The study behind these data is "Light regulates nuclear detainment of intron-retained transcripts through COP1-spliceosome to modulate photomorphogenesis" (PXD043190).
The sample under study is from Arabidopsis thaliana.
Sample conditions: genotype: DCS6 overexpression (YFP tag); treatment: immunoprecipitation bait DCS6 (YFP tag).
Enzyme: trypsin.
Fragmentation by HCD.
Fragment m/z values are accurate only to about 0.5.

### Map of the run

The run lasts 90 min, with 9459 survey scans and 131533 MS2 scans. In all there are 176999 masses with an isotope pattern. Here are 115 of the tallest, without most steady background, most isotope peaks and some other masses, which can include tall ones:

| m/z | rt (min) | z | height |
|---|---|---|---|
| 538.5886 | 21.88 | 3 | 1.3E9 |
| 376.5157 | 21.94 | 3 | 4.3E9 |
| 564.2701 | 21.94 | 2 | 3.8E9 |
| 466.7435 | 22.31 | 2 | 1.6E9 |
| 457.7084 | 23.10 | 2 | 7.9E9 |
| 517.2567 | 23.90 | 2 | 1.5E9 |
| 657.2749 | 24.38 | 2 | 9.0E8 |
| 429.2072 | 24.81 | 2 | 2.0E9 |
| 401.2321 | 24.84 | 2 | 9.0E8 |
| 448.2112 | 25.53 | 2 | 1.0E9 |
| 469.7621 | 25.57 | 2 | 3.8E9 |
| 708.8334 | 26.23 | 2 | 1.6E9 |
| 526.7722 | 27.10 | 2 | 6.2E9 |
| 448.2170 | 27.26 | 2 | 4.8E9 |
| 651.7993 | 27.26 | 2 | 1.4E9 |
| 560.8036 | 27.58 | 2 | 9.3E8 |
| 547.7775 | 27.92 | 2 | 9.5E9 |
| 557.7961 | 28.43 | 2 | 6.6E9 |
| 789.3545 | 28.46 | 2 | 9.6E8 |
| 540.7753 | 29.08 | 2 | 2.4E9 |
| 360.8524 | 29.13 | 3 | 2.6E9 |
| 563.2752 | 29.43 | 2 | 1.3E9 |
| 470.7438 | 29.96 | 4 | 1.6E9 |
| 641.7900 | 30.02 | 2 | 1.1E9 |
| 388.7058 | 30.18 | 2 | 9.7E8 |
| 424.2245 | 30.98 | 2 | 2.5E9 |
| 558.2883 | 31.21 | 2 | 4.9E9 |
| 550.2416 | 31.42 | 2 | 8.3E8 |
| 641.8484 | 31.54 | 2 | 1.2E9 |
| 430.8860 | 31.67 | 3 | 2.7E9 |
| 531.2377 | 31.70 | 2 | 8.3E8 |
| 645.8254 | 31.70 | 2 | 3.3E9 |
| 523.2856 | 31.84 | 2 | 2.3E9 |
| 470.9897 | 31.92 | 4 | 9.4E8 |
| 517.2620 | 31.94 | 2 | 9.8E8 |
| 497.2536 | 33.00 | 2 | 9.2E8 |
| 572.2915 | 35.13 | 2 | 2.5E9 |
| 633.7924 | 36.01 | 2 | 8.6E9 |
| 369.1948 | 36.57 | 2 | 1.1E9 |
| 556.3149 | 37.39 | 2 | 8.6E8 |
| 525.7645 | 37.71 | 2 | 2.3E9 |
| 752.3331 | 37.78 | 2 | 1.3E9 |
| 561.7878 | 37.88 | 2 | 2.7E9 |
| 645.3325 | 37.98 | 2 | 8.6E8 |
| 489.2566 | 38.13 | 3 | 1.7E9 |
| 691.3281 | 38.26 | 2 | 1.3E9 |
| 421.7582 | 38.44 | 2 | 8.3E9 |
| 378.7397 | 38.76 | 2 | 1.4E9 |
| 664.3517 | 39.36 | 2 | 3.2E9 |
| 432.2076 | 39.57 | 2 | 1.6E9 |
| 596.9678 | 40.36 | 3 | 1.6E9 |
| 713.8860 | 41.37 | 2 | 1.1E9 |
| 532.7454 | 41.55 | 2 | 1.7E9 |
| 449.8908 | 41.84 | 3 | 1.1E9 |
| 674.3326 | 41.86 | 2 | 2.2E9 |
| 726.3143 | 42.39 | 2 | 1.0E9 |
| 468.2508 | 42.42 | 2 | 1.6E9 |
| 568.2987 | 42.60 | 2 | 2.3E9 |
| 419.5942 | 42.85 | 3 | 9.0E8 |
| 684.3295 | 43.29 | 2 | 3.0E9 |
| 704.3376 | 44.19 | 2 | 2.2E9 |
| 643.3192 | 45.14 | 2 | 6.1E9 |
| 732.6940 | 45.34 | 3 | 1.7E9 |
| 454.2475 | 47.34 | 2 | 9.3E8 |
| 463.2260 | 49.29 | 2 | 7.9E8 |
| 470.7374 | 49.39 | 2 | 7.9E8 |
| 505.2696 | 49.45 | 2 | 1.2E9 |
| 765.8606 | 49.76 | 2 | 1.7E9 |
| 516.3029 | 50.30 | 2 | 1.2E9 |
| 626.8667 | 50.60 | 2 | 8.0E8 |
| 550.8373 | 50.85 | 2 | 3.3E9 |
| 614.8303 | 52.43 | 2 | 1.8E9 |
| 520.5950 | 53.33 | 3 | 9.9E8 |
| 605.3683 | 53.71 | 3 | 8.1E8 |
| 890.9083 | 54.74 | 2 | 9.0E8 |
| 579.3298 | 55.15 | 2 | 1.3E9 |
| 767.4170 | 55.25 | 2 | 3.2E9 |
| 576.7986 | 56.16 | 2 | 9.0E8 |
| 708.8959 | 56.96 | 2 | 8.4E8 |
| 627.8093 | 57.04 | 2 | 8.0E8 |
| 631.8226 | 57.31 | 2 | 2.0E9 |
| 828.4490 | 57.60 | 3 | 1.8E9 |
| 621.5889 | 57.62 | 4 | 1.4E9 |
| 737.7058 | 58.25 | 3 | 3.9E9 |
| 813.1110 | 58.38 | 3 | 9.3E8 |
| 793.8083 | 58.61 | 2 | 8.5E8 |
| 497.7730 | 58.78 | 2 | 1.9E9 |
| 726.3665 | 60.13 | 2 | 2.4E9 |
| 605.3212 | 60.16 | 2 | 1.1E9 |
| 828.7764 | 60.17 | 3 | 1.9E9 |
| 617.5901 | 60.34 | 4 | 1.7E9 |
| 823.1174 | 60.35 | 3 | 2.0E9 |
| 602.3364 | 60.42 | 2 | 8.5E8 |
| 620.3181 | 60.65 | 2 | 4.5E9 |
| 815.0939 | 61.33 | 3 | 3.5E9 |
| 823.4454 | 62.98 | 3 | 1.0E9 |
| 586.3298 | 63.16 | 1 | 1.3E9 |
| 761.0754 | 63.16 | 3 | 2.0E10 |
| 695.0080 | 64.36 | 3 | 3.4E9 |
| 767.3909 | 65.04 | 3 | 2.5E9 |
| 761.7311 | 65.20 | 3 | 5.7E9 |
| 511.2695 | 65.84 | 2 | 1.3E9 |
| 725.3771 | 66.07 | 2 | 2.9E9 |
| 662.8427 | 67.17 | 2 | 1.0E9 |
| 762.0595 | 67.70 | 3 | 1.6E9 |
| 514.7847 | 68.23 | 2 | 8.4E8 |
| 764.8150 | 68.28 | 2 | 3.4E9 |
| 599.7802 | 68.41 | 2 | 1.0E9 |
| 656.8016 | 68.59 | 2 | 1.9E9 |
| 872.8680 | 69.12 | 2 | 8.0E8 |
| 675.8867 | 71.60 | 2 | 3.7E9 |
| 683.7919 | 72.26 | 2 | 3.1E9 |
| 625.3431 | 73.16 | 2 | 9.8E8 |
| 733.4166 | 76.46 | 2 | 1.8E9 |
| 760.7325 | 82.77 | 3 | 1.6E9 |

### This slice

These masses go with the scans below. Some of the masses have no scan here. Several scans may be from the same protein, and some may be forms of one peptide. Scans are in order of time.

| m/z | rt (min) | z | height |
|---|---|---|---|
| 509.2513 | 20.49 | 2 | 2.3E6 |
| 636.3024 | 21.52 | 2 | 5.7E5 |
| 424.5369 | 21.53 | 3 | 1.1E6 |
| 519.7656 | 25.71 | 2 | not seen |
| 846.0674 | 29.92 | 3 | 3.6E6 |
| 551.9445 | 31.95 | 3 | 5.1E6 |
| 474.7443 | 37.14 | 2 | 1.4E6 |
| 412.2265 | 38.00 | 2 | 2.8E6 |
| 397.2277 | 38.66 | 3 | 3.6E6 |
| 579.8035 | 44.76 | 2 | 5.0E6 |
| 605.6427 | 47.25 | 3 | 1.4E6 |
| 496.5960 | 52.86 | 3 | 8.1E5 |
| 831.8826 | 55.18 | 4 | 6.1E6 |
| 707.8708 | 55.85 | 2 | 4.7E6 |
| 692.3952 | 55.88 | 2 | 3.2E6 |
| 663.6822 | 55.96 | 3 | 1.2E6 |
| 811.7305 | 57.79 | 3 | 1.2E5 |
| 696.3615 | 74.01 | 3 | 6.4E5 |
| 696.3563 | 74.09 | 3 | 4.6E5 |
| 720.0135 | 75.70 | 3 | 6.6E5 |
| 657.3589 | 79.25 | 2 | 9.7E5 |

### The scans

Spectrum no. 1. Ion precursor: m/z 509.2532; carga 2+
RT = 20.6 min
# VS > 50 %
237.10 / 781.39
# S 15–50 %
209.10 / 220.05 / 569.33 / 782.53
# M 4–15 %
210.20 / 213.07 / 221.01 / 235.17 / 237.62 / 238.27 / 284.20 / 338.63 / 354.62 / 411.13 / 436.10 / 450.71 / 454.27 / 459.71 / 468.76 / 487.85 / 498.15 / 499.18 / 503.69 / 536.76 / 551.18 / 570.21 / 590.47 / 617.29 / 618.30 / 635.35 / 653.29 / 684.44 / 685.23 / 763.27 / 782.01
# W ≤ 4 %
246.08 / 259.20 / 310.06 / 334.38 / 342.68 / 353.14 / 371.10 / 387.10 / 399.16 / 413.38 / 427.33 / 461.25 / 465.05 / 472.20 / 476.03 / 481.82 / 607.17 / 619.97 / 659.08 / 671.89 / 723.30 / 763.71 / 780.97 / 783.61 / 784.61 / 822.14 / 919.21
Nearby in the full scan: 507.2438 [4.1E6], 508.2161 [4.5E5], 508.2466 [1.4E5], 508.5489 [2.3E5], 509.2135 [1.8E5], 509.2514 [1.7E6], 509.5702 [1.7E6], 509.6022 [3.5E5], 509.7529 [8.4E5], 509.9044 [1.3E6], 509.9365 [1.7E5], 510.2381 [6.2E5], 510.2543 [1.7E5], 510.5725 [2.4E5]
Best candidate: VHPDASTYK, very high
Ions assigned:
209.10	a2
237.10	b2
310.06	y2
411.13	y3
459.71	y8 2+
551.18	y5-H2O
569.33	y5
570.21	y5 iso1
607.17	b6
684.44	y6
763.27	y7-H2O
781.39	y7

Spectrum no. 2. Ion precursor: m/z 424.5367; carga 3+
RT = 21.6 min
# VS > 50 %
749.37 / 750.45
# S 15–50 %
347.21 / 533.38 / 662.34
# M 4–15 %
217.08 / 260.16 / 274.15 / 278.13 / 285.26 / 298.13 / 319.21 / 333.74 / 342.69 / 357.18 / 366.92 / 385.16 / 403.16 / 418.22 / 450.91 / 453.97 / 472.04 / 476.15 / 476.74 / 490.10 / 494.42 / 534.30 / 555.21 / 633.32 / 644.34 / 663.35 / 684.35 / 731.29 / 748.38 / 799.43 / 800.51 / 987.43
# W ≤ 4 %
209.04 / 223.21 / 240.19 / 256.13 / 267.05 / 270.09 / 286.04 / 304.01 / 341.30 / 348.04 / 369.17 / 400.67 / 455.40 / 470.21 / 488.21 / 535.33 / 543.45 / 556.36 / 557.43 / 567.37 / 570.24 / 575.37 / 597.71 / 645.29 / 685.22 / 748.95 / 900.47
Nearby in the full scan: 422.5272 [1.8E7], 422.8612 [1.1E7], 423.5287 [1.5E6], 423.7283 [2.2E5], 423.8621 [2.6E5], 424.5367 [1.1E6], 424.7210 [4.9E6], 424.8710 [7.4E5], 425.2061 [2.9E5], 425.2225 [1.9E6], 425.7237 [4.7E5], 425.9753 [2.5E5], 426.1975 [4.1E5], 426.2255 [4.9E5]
Best candidate: NAVSTDEHVGSR, very high
Ions assigned:
285.26	b3
319.21	y3
342.69	y6 2+
418.22	y4
450.91	y8 2+
494.42	y9 2+
555.21	y5
556.36	y5 iso1
684.35	y6
685.22	y6 iso1
799.43	y7
800.51	y7 iso1
900.47	y8
987.43	y9

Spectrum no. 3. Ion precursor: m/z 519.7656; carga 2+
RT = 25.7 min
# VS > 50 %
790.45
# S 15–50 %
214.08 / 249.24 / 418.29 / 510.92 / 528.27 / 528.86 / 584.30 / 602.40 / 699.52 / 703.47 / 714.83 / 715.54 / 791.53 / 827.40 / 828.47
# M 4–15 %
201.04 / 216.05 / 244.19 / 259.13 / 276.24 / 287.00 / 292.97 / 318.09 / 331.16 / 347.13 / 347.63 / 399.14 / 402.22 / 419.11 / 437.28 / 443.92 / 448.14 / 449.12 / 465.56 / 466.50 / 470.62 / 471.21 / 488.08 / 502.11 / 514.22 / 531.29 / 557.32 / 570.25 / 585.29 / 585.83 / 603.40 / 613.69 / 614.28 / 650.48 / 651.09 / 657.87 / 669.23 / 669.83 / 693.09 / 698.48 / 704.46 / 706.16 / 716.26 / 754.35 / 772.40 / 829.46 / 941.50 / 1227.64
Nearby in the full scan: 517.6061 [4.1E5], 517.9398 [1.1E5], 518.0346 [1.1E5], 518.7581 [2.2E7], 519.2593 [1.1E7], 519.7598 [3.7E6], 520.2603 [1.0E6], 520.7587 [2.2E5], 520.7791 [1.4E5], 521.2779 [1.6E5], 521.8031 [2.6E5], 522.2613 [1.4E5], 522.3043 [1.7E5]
Best candidate: TM(+15.99)STALAATR, very high
Ions assigned:
249.24	b2
259.13	y2-NH3
276.24	y2
318.09	b3-H2O
347.13	y3
418.29	y4
437.28	b4
510.92	precursor-H2O 2+
531.29	y5
584.30	y6-H2O
602.40	y6
603.40	y6 iso1
703.47	y7
704.46	y7 iso1
772.40	y8-H2O
790.45	y8
791.53	y8 iso1

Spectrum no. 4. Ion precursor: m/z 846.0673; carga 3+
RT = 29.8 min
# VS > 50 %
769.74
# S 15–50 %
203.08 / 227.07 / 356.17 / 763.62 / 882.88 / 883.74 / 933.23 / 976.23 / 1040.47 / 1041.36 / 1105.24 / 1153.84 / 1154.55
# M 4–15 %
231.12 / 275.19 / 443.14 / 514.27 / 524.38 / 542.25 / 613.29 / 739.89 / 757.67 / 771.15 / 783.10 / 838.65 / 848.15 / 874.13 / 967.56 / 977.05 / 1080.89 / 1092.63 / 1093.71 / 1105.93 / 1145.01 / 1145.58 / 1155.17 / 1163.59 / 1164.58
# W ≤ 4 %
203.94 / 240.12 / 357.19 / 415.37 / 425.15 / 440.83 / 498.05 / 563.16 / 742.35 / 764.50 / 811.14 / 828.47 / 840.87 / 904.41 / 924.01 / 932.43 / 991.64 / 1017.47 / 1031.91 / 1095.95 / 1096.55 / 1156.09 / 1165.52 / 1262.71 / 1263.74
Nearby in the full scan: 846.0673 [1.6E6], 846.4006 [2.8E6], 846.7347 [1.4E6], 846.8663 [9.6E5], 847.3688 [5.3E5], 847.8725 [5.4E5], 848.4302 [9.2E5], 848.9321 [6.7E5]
Best candidate: TEPEESVAESSQVATSNKEEEKK, very high
Ions assigned:
203.08	a2
231.12	b2
275.19	y2
769.74	y21 3+
783.10	y14 2+
882.88	y16 2+
904.41	y7
932.43	y17 2+
976.23	y18 2+
991.64	y8
1040.47	y19 2+
1041.36	b10-H2O
1092.63	y9
1105.24	y20 2+
1145.58	y10-H2O
1153.84	y21 2+
1163.59	y10
1164.58	y10 iso1
1262.71	y11
1263.74	y11 iso1

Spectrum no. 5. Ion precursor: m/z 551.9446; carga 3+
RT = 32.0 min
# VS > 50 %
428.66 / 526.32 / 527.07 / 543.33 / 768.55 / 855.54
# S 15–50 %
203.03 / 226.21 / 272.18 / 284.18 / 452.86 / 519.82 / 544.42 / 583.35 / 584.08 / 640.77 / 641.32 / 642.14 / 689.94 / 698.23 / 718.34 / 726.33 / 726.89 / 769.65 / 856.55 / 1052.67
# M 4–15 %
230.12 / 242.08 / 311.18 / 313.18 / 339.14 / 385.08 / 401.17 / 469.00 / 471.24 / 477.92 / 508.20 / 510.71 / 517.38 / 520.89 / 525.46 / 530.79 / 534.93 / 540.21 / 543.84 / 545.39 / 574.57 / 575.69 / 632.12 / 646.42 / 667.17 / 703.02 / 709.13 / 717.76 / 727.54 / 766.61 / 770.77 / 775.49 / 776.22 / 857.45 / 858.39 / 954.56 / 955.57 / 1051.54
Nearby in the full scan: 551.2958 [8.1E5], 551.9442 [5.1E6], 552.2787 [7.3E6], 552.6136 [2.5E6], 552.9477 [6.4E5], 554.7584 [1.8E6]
Best candidate: DSGNDNPVSPKPGTLR, very high
Ions assigned:
203.03	b2
242.08	b3-H2O
272.18	y5 2+
428.66	y8 2+
471.24	b5-H2O
477.92	y9 2+
526.32	y10 2+
543.33	y5
583.35	y11 2+
632.12	y12-H2O 2+
641.32	y12 2+
698.23	y13 2+
726.33	y14 2+
768.55	y7
769.65	y7 iso1
855.54	y8
856.55	y8 iso1
954.56	y9
1051.54	y10

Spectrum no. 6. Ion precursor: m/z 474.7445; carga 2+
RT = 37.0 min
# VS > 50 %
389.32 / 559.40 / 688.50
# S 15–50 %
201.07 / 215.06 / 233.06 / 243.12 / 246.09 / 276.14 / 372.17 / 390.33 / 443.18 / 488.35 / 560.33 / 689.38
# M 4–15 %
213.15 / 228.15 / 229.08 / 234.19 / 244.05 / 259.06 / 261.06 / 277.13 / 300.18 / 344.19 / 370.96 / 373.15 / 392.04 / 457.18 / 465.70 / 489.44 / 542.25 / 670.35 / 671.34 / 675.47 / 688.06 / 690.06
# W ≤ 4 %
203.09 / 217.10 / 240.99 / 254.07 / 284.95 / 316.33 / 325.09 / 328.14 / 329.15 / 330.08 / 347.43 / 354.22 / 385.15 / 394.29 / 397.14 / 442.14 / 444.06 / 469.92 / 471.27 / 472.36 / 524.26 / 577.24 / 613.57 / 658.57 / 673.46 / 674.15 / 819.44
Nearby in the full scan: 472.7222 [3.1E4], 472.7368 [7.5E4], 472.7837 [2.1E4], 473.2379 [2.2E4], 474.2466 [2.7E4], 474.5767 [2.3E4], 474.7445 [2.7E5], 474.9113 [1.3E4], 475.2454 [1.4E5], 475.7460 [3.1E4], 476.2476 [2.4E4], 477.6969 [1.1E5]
Best candidate: EMEAVLTR, very high
Ions assigned:
233.06	a2
243.12	b2-H2O
259.06	y2-NH3
261.06	b2
276.14	y2
372.17	b3-H2O
373.15	b3-H2O iso1
389.32	y3
443.18	b4-H2O
444.06	b4-H2O iso1
488.35	y4
489.44	y4 iso1
559.40	y5
670.35	y6-H2O
673.46	b6
688.50	y6
689.38	y6 iso1
819.44	y7

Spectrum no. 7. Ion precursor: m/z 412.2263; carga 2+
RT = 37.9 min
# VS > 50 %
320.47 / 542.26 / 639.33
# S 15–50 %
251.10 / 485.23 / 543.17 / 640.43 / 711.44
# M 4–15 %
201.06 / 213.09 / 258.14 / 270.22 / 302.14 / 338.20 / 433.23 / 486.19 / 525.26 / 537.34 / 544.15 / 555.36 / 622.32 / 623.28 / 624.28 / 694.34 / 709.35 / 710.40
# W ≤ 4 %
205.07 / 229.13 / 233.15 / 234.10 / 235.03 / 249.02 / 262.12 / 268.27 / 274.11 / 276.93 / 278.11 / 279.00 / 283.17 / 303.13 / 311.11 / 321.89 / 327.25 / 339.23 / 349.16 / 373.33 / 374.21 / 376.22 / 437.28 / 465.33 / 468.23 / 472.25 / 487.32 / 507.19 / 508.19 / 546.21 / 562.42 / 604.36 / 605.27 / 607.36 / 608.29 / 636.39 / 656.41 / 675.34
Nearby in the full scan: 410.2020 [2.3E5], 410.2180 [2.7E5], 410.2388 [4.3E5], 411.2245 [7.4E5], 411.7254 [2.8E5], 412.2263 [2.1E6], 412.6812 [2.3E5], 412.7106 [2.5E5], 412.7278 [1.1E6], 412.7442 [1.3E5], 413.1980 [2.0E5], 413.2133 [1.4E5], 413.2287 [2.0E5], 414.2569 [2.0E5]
Best candidate: IAPGFYR, very high
Ions assigned:
320.47	y5 2+
338.20	y2
485.23	y3
525.26	y4-NH3
542.26	y4
543.17	y4 iso1
622.32	y5-NH3
623.28	y5-NH3 iso1
639.33	y5
640.43	y5 iso1
710.40	y6

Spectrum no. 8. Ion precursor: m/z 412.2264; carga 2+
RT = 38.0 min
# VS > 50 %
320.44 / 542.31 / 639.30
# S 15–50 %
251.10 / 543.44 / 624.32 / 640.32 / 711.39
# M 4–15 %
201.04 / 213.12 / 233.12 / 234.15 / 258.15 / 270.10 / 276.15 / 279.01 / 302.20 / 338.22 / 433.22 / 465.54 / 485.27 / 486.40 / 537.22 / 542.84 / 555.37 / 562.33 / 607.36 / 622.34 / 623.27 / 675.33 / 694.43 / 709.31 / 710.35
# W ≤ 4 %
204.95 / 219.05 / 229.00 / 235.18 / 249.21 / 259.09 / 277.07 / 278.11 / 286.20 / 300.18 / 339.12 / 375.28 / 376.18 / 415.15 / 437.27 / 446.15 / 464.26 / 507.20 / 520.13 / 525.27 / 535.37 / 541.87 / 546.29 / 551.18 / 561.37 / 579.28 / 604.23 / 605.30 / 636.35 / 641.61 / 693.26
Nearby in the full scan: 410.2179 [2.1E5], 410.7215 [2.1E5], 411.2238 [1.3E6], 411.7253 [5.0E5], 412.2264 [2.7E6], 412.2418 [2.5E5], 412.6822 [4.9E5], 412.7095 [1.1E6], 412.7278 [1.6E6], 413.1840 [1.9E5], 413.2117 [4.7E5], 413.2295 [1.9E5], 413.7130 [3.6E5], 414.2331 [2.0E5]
Same precursor as scan 7 and at about the same time. Shared peaks include scan 7's y2, y3, y4, y5, y5 2+ and y6.
Best candidate: IAPGFYR, very high
Ions assigned:
320.44	y5 2+
338.22	y2
485.27	y3
525.27	y4-NH3
542.31	y4
622.34	y5-NH3
623.27	y5-NH3 iso1
639.30	y5
640.32	y5 iso1
710.35	y6

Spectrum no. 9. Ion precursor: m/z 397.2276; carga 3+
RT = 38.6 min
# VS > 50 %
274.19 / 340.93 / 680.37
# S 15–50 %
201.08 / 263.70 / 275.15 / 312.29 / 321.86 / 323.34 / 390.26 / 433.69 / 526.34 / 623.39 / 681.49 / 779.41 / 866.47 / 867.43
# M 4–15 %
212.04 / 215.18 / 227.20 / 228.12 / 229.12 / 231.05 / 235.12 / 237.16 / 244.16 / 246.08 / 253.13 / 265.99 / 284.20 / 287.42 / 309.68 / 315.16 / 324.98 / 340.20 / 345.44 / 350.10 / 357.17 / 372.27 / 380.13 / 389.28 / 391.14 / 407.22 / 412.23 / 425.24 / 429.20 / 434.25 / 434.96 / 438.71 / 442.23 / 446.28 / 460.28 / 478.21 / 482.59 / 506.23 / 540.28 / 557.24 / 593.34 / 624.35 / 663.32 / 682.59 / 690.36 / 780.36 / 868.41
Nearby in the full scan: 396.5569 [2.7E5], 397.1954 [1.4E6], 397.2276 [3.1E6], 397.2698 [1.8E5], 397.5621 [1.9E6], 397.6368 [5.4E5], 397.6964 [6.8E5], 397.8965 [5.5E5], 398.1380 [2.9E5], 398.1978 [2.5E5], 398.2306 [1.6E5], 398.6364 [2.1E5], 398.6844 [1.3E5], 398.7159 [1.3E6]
Best candidate: LLPSVGPHDVR, very high
Ions assigned:
227.20	b2
263.70	y4 2+
274.19	y2
312.29	y5 2+
340.93	y6 2+
389.28	y3
390.26	y7 2+
433.69	y8 2+
526.34	y4
623.39	y5
624.35	y5 iso1
663.32	y6-NH3
680.37	y6
681.49	y6 iso1
779.41	y7
780.36	y7 iso1
866.47	y8
867.43	y8 iso1

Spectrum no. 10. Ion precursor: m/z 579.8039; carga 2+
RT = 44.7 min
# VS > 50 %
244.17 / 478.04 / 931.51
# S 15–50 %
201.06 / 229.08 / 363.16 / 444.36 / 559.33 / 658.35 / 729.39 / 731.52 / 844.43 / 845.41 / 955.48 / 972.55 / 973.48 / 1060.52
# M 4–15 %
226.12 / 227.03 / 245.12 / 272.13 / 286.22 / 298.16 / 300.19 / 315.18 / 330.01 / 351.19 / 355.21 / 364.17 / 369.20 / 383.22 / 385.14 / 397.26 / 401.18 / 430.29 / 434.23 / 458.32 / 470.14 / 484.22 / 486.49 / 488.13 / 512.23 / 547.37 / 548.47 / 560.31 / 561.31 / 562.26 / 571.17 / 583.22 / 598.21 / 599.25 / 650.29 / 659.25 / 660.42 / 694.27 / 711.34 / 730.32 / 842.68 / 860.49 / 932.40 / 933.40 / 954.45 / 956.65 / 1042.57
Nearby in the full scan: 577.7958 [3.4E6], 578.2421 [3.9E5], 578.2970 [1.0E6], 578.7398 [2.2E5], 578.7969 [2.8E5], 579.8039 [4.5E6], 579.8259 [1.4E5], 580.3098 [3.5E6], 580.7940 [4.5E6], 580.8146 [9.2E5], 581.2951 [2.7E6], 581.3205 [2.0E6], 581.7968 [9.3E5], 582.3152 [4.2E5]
Best candidate: SVQDAVDSIPK, very high
Ions assigned:
226.12	y2-H2O
244.17	y2
298.16	b3-NH3
315.18	b3
430.29	b4
444.36	y4
484.22	b5-NH3
559.33	y5
560.31	y5 iso1
583.22	b6-NH3
658.35	y6
659.25	y6 iso1
711.34	y7-H2O
729.39	y7
730.32	y7 iso1
844.43	y8
845.41	y8 iso1
954.45	y9-H2O
955.48	y9-NH3
956.65	y9-NH3 iso1
972.55	y9
973.48	y9 iso1

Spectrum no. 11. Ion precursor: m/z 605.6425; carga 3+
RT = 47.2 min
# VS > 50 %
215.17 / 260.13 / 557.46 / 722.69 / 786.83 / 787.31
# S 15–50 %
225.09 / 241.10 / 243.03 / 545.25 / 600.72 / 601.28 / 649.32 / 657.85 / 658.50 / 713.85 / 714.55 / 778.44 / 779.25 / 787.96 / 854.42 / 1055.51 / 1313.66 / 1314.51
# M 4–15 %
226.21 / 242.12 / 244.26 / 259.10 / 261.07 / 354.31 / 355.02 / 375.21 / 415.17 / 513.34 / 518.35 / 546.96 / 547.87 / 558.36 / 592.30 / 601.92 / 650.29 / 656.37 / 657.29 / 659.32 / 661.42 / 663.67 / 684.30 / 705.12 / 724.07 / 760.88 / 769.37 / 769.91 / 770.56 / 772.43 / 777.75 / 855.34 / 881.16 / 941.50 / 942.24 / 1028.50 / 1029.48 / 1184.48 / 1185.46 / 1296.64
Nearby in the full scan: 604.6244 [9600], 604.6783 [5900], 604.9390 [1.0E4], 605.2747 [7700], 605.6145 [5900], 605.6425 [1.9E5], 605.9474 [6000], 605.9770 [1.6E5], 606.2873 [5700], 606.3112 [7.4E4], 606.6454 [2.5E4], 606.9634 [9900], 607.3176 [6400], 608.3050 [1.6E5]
Best candidate: EIEENSPSRLDGIDLK, very high
Ions assigned:
215.17	a2
225.09	b2-H2O
243.03	b2
260.13	y2
375.21	y3
545.25	y5
557.46	y10 2+
601.28	y11 2+
657.85	y12 2+
684.30	b6-H2O
722.69	y13 2+
769.37	b14-H2O 2+
778.44	b14 2+
787.31	y14 2+
1296.64	y12-H2O
1314.51	y12

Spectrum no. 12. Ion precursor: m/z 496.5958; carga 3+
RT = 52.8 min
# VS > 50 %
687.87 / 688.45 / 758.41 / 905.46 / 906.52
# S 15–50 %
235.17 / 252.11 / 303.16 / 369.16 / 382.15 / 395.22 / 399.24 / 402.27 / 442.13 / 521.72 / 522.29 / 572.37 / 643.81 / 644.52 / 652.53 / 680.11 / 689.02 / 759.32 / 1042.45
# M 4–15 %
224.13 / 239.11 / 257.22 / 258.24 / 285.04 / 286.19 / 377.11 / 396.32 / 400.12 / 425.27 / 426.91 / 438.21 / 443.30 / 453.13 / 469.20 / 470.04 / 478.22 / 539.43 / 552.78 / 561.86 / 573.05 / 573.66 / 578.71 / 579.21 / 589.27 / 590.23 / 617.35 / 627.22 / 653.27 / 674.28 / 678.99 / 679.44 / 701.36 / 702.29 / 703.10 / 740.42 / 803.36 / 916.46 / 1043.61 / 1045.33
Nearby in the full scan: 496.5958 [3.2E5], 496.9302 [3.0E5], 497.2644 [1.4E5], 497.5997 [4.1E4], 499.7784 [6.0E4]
Best candidate: IAFNHFGEGLVQR, very high
Ions assigned:
303.16	y2
402.27	y3
478.22	b9-H2O 2+
521.72	y9 2+
572.37	y5
578.71	y10 2+
652.53	y11 2+
678.99	y12-H2O 2+
687.87	y12 2+
701.36	y6
702.29	y6 iso1
740.42	y7-H2O
758.41	y7
759.32	y7 iso1
905.46	y8
916.46	b8
1042.45	y9
1043.61	y9 iso1

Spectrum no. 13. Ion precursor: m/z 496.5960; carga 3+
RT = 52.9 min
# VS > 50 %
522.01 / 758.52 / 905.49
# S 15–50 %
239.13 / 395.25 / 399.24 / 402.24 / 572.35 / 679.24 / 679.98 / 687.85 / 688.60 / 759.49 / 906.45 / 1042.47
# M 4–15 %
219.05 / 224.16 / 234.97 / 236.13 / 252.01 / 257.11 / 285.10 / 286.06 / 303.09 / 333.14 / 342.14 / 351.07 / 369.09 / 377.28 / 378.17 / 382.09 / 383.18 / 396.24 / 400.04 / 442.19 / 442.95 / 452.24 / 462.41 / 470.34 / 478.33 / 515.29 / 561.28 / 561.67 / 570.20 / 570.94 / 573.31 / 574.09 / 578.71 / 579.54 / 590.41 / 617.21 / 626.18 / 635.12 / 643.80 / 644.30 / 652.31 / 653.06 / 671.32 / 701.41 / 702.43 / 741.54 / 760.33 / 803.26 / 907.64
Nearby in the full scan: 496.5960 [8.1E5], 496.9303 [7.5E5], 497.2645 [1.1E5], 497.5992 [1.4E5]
The same precursor as scan 12 and at about the same time. Shared peaks include that scan's y6, y7, y8, y9, y9 2+, y10 2+, y11 2+ and y12 2+.
Best candidate: IAFNHFGEGLVQR, very high
Ions assigned:
285.10	y2-H2O
303.09	y2
402.24	y3
515.29	y4
522.01	y9 2+
572.35	y5
573.31	y5 iso1
578.71	y10 2+
643.80	y11-NH3 2+ or y11-H2O 2+
652.31	y11 2+
687.85	y12 2+
701.41	y6
758.52	y7
759.49	y7 iso1
905.49	y8
906.45	y8 iso1
1042.47	y9

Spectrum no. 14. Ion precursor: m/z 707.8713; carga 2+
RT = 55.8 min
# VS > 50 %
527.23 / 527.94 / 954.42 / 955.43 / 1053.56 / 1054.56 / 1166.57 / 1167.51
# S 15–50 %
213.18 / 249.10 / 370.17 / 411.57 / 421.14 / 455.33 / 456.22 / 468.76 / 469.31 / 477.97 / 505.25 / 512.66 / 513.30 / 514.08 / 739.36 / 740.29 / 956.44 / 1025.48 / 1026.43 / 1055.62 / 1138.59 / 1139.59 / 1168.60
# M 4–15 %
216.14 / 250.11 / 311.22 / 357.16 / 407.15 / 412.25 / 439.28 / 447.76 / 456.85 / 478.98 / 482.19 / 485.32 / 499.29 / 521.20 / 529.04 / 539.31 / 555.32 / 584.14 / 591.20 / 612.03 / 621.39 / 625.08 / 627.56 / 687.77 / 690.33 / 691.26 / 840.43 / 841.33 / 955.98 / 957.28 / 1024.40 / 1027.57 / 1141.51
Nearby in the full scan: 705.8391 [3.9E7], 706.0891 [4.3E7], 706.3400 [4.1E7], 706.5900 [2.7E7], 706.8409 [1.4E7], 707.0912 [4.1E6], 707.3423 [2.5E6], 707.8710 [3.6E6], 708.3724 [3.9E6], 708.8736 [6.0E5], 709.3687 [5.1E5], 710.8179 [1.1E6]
Best candidate: RAEVGPETNVLVM, very high
Ions assigned:
249.10	y2
357.16	b3
439.28	b4-NH3
456.22	b4
477.97	b9 2+
485.32	a5
513.30	b5
527.23	b10 2+
739.36	b7
740.29	b7 iso1
840.43	b8
954.42	b9
955.43	b9 iso1
1053.56	b10
1054.56	b10 iso1
1166.57	b11
1167.51	b11 iso1

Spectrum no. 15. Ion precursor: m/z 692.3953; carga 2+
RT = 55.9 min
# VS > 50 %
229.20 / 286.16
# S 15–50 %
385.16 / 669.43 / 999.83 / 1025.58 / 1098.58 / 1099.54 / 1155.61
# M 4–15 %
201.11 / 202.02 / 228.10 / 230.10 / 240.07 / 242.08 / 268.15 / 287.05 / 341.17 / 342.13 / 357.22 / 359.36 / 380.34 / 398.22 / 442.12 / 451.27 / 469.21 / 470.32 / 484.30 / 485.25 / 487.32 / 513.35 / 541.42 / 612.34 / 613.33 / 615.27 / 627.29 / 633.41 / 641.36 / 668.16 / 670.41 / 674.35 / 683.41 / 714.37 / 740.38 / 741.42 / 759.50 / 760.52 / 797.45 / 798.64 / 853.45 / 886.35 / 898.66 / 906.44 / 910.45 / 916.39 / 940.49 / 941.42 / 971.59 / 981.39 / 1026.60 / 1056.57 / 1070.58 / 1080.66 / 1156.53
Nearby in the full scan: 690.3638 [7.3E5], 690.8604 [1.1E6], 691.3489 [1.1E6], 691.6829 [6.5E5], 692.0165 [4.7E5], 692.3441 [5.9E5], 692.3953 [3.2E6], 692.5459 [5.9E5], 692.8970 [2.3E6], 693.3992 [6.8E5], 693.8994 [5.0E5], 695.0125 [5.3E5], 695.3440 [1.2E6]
Best candidate: ASSLGAKPSSLVGPL, very high
Ions assigned:
228.10	b3-H2O
229.20	y2
268.15	y3-H2O
286.16	y3
341.17	b4-H2O
359.36	b4
385.16	y4
398.22	b5-H2O
469.21	b6-H2O
487.32	b6
513.35	y11 2+
615.27	b7
683.41	precursor-H2O 2+
886.35	b10
981.39	b11-H2O
1025.58	y11
1026.60	y11 iso1
1070.58	a12
1080.66	b12-H2O
1098.58	b12
1099.54	b12 iso1
1155.61	b13
1156.53	b13 iso1

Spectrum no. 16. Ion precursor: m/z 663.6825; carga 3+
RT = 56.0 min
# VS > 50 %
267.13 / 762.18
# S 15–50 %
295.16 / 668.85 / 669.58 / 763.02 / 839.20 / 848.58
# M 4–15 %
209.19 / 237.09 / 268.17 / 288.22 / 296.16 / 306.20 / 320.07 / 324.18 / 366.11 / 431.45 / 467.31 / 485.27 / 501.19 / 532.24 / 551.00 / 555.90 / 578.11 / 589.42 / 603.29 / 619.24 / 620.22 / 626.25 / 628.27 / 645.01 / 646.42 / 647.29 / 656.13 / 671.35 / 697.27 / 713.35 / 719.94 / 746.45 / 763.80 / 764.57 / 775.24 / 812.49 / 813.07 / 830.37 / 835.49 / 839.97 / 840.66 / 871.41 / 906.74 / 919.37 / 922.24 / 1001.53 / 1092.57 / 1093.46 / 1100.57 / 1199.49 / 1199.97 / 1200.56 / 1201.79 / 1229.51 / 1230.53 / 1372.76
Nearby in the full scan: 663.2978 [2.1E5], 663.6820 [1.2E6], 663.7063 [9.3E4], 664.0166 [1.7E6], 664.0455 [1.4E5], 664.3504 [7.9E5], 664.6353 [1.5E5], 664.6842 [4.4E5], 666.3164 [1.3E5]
Best candidate: FFATPPVHGSLANQVVHPA, very high
Ions assigned:
267.13	a2
295.16	b2
306.20	y3-H2O
324.18	y3
366.11	b3
467.31	b4
713.35	y14 2+
746.45	y7-H2O
762.18	y15 2+
812.49	y16 2+
835.49	y8
839.20	y17-H2O 2+
1092.57	y11
1093.46	y11 iso1
1229.51	y12

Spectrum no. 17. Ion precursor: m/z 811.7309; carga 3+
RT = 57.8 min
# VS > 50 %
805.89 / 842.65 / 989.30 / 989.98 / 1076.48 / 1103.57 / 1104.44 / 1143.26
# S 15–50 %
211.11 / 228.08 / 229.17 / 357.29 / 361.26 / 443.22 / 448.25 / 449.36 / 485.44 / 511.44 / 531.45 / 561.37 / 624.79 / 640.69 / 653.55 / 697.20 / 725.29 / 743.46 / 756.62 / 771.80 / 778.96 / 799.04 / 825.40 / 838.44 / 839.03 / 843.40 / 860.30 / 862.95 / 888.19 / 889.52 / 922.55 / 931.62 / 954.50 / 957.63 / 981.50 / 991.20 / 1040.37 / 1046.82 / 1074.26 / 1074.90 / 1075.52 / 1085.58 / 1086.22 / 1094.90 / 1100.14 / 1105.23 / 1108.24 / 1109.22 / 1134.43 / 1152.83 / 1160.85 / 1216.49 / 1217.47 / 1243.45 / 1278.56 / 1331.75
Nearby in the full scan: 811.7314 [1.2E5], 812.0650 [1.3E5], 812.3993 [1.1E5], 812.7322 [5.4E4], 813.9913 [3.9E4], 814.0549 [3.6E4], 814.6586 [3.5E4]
Best candidate: LNGGDDSVTENDMKDPALLSTLK, very high
Ions assigned:
228.08	b2
361.26	y3
448.25	y4
561.37	y5
805.89	precursor-H2O 3+
838.44	y15 2+
842.65	y8
888.19	y16 2+
922.55	y17-H2O 2+
931.62	y17 2+
957.63	y9
989.30	y18 2+
1046.82	y19 2+
1074.90	y20 2+
1085.58	y10
1103.57	y21 2+
1160.85	y22 2+
1217.47	b12
1331.75	y12

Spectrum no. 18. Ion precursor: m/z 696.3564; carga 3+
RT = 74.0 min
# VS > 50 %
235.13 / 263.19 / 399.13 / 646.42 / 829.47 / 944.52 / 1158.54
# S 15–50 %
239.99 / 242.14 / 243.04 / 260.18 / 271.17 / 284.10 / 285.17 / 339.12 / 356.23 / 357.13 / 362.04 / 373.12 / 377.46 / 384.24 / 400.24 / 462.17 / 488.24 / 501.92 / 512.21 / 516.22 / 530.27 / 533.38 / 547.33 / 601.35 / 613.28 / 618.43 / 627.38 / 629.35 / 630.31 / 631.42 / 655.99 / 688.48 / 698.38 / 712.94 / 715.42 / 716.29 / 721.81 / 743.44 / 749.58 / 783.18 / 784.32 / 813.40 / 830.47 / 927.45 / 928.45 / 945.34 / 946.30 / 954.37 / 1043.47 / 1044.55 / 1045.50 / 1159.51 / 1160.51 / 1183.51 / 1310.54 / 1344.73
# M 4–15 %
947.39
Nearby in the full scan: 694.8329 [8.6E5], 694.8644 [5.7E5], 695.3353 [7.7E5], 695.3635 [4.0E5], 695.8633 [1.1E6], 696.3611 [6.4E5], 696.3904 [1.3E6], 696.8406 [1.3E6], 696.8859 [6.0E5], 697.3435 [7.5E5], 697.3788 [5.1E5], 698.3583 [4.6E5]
Best candidate: VYVGNLPWDVDNGRLEQL, very high
Ions assigned:
235.13	a2
242.14	y2-H2O
260.18	y2
263.19	b2
516.22	b5-NH3
533.38	b5
618.43	a6
629.35	b6-NH3 or b11 2+
646.42	b6
698.38	y6-NH3
715.42	y6
721.81	y12 2+
743.44	b7
829.47	y7
830.47	y7 iso1
927.45	y8-NH3
928.45	y8-NH3 iso1
944.52	y8
945.34	y8 iso1
1043.47	y9
1158.54	y10
1159.51	y10 iso1
1344.73	y11

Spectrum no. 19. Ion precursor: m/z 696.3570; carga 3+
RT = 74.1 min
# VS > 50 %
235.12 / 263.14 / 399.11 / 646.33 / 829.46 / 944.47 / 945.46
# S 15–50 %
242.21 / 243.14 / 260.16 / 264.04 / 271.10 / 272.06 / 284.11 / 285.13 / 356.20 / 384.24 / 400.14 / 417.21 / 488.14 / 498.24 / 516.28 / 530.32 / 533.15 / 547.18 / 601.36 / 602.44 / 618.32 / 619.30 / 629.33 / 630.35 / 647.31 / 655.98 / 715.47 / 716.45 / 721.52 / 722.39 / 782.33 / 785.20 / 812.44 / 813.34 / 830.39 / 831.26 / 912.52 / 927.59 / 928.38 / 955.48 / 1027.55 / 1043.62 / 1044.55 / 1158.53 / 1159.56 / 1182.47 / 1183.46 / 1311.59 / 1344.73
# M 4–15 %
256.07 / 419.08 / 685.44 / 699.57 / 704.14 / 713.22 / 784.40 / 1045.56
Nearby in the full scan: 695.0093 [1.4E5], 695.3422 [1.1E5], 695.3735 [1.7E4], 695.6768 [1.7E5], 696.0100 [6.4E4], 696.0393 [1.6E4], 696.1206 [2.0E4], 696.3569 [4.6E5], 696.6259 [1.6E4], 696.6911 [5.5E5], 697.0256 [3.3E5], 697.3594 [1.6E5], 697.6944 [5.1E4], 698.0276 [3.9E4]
The same precursor as scan 18 and at about the same time. The peaks in common include scan 18's b6, y2, y7, y8, y9, y10, y11 and y12 2+.
Best candidate: VYVGNLPWDVDNGRLEQL, very high
Ions assigned:
235.12	a2
242.21	y2-H2O
260.16	y2
263.14	b2
419.08	b4
516.28	b5-NH3
533.15	b5
618.32	a6
646.33	b6
715.47	y6 or b13 2+
721.52	y12 2+
784.40	b14-H2O 2+
812.44	y7-NH3
829.46	y7
830.39	y7 iso1
944.47	y8
1043.62	y9
1044.55	b9
1045.56	b9 iso1
1158.53	y10
1159.56	y10 iso1
1344.73	y11

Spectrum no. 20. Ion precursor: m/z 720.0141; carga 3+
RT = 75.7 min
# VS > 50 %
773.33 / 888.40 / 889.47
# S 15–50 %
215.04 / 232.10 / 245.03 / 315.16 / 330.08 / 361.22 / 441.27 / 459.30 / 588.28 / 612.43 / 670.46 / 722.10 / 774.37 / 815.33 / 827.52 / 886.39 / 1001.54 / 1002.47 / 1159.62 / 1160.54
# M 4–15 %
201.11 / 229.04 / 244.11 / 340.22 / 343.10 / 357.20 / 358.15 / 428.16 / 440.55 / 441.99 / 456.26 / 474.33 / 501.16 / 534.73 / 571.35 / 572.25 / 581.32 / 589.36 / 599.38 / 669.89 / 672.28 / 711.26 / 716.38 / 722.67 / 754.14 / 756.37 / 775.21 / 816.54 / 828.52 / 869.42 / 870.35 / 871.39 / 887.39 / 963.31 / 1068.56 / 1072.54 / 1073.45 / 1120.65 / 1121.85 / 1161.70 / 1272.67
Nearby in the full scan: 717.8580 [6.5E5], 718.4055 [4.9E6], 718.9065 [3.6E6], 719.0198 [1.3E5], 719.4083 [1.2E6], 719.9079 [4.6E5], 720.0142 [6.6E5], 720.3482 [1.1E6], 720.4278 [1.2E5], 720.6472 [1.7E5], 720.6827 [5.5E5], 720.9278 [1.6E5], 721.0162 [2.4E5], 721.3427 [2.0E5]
Best candidate: DVDELNEAISALDGQNLEGR, very high
Ions assigned:
215.04	b2
232.10	y2
330.08	b3
361.22	y3
456.26	y4-H2O
459.30	b4
474.33	y4
534.73	b10-H2O 2+
588.28	y5
589.36	y5 iso1
672.28	y13 2+
716.38	y6
722.10	b14 2+
756.37	y7-NH3
773.33	y7
774.37	y7 iso1
815.33	b7
886.39	b8
887.39	b8 iso1
888.40	y8
889.47	y8 iso1
1001.54	y9
1002.47	y9 iso1
1072.54	y10
1073.45	y10 iso1
1159.62	y11
1160.54	y11 iso1
1272.67	y12

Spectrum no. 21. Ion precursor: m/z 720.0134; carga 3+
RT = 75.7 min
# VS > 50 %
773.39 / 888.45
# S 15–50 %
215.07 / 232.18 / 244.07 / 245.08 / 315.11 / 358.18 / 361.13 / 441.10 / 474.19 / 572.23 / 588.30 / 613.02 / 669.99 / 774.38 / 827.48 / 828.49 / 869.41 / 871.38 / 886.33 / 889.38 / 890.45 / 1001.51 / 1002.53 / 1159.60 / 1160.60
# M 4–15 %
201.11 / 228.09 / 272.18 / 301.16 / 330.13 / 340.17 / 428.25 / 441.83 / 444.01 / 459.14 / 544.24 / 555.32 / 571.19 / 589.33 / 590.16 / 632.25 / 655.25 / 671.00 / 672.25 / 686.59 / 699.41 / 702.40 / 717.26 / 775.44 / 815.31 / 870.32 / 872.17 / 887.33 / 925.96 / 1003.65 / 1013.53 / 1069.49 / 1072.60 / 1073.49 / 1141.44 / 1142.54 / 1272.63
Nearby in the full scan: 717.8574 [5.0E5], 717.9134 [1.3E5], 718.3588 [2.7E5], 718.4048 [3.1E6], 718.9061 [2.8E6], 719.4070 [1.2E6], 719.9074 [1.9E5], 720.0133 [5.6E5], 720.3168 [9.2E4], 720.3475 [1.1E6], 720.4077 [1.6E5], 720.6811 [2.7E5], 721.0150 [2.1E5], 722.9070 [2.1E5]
The same precursor as scan 20 and at about the same time. The peaks in common include that scan's y4, y5, y7, y8, y9, y10, y11 and y12.
Best candidate: DVDELNEAISALDGQNLEGR, very high
Ions assigned:
215.07	b2
232.18	y2
330.13	b3
361.13	y3
459.14	b4
474.19	y4
544.24	a5 or b10 2+
572.23	b5
588.30	y5
589.33	y5 iso1
773.39	y7
774.38	y7 iso1
815.31	b7
871.38	y8-NH3
886.33	b8
887.33	b8 iso1
888.45	y8
889.38	y8 iso1
1001.51	y9
1002.53	y9 iso1
1072.60	y10
1142.54	y11-NH3
1159.60	y11
1160.60	y11 iso1
1272.63	y12

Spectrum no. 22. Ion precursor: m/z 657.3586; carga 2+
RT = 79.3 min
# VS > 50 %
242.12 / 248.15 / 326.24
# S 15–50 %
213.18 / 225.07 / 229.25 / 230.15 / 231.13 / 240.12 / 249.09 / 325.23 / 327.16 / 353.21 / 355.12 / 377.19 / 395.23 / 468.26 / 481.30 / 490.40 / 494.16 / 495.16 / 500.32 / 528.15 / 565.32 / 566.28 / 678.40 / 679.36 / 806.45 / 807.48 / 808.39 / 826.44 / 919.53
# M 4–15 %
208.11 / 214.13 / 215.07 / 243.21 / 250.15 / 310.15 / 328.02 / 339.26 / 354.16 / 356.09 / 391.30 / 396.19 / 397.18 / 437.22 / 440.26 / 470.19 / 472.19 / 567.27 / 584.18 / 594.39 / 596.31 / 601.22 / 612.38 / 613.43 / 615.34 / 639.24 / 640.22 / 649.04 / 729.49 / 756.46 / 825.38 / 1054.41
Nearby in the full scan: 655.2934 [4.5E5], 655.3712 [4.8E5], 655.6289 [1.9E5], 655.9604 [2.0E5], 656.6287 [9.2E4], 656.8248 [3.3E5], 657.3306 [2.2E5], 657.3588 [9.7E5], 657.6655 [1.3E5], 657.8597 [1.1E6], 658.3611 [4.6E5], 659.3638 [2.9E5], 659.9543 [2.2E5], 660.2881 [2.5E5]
Best candidate: LQPIDPAAIFTQ, very high
Ions assigned:
225.07	b2-NH3
230.15	y2-H2O
242.12	b2
248.15	y2
339.26	b3
377.19	y3-H2O
395.23	y3
806.45	b8
807.48	b8 iso1
919.53	b9

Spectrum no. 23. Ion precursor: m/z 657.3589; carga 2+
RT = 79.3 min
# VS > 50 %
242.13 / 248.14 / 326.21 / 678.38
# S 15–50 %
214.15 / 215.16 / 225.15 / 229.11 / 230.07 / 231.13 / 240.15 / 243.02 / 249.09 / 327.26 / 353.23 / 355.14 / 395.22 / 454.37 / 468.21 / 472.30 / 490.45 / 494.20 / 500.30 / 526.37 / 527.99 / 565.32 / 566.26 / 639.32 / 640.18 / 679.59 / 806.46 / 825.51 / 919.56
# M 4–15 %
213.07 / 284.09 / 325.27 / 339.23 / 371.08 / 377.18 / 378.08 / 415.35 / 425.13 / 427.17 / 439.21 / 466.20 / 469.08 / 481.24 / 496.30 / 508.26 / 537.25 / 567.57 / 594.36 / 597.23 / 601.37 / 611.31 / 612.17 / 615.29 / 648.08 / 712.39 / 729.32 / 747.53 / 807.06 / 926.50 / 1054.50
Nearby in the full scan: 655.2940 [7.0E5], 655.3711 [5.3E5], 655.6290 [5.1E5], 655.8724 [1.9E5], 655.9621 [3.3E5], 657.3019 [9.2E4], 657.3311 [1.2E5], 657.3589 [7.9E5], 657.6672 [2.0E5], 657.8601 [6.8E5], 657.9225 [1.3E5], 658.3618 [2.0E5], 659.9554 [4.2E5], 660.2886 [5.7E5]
The same precursor as scan 22 and at about the same time. The peaks in common include that scan's b2, b3, b8, b9, y2 and y3.
Best candidate: LQPIDPAAIFTQ, very high
Ions assigned:
214.15	a2
225.15	b2-NH3
231.13	y2-NH3
242.13	b2
248.14	y2
339.23	b3
377.18	y3-H2O
395.22	y3
508.26	y4
747.53	y7
806.46	b8
919.56	b9

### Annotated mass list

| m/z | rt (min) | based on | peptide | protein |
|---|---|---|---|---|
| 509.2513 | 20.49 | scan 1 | VHPDASTYK | EMB2453 |
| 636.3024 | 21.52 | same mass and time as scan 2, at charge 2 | NAVSTDEHVGSR | CYCT1-5 |
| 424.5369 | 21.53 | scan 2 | NAVSTDEHVGSR | CYCT1-5 |
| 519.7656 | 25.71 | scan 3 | TM(+15.99)STALAATR | SDH |
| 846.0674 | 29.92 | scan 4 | TEPEESVAESSQVATSNKEEEKK | TATA |
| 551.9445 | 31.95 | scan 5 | DSGNDNPVSPKPGTLR | At4g24780 |
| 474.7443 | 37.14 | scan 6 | EMEAVLTR | EMB2453 |
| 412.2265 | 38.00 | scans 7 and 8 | IAPGFYR | PME68 |
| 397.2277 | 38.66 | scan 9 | LLPSVGPHDVR | SDH |
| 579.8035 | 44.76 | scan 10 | SVQDAVDSIPK | PME68 |
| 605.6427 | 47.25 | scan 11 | EIEENSPSRLDGIDLK | CYCT1-5 |
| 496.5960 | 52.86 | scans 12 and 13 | IAFNHFGEGLVQR | At4g24780 (or a close relative) |
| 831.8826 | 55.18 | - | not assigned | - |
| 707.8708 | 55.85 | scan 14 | RAEVGPETNVLVM | SDH |
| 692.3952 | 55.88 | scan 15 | ASSLGAKPSSLVGPL | At4g24780 |
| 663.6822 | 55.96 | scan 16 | FFATPPVHGSLANQVVHPA | SDH |
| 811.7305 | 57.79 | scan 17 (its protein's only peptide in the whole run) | LNGGDDSVTENDMKDPALLSTLK | T13M11.5 (rests on one peptide) |
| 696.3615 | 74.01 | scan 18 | VYVGNLPWDVDNGRLEQL | CP31A |
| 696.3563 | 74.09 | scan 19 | VYVGNLPWDVDNGRLEQL | CP31A |
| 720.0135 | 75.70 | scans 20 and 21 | DVDELNEAISALDGQNLEGR | CP31A |
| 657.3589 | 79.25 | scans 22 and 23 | LQPIDPAAIFTQ | AP4M |

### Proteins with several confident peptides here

- Scans 1 and 6: 2 peptides of Pentatricopeptide repeat-containing protein At4g39620, chloroplastic (EMB2453, Q9SV96). These scans cover residues 261-268 and 414-422 of its 563 residues.
- Scans 2 and 11: 2 peptides of Cyclin-T1-5 (CYCT1-5, Q9FKE6). These scans cover residues 39-54 and 296-307 of its 579 residues.
- Scans 3, 9, 14 and 16: 4 peptides of Sorbitol dehydrogenase (SDH, Q9FJ95). These scans cover residues 35-45, 128-146, 176-188 and 267-276 of its 364 residues.
- Scans 5, 12, 13 and 15: 3 peptides of Probable pectate lyase 18 (At4g24780, Q9C5M8). These scans cover residues 103-118, 274-286 and 379-393 of its 408 residues. 1 of the peptides could also come from a close relative.
- Scans 7, 8 and 10: 2 peptides of Probable pectinesterase 68 (PME68, Q8LPF3). These scans cover residues 73-83 and 93-99 of its 362 residues.
- Scans 18, 19, 20 and 21: 2 peptides of 31 kDa ribonucleoprotein, chloroplastic (CP31A, Q04836). These scans cover residues 246-263 and 294-313 of its 329 residues.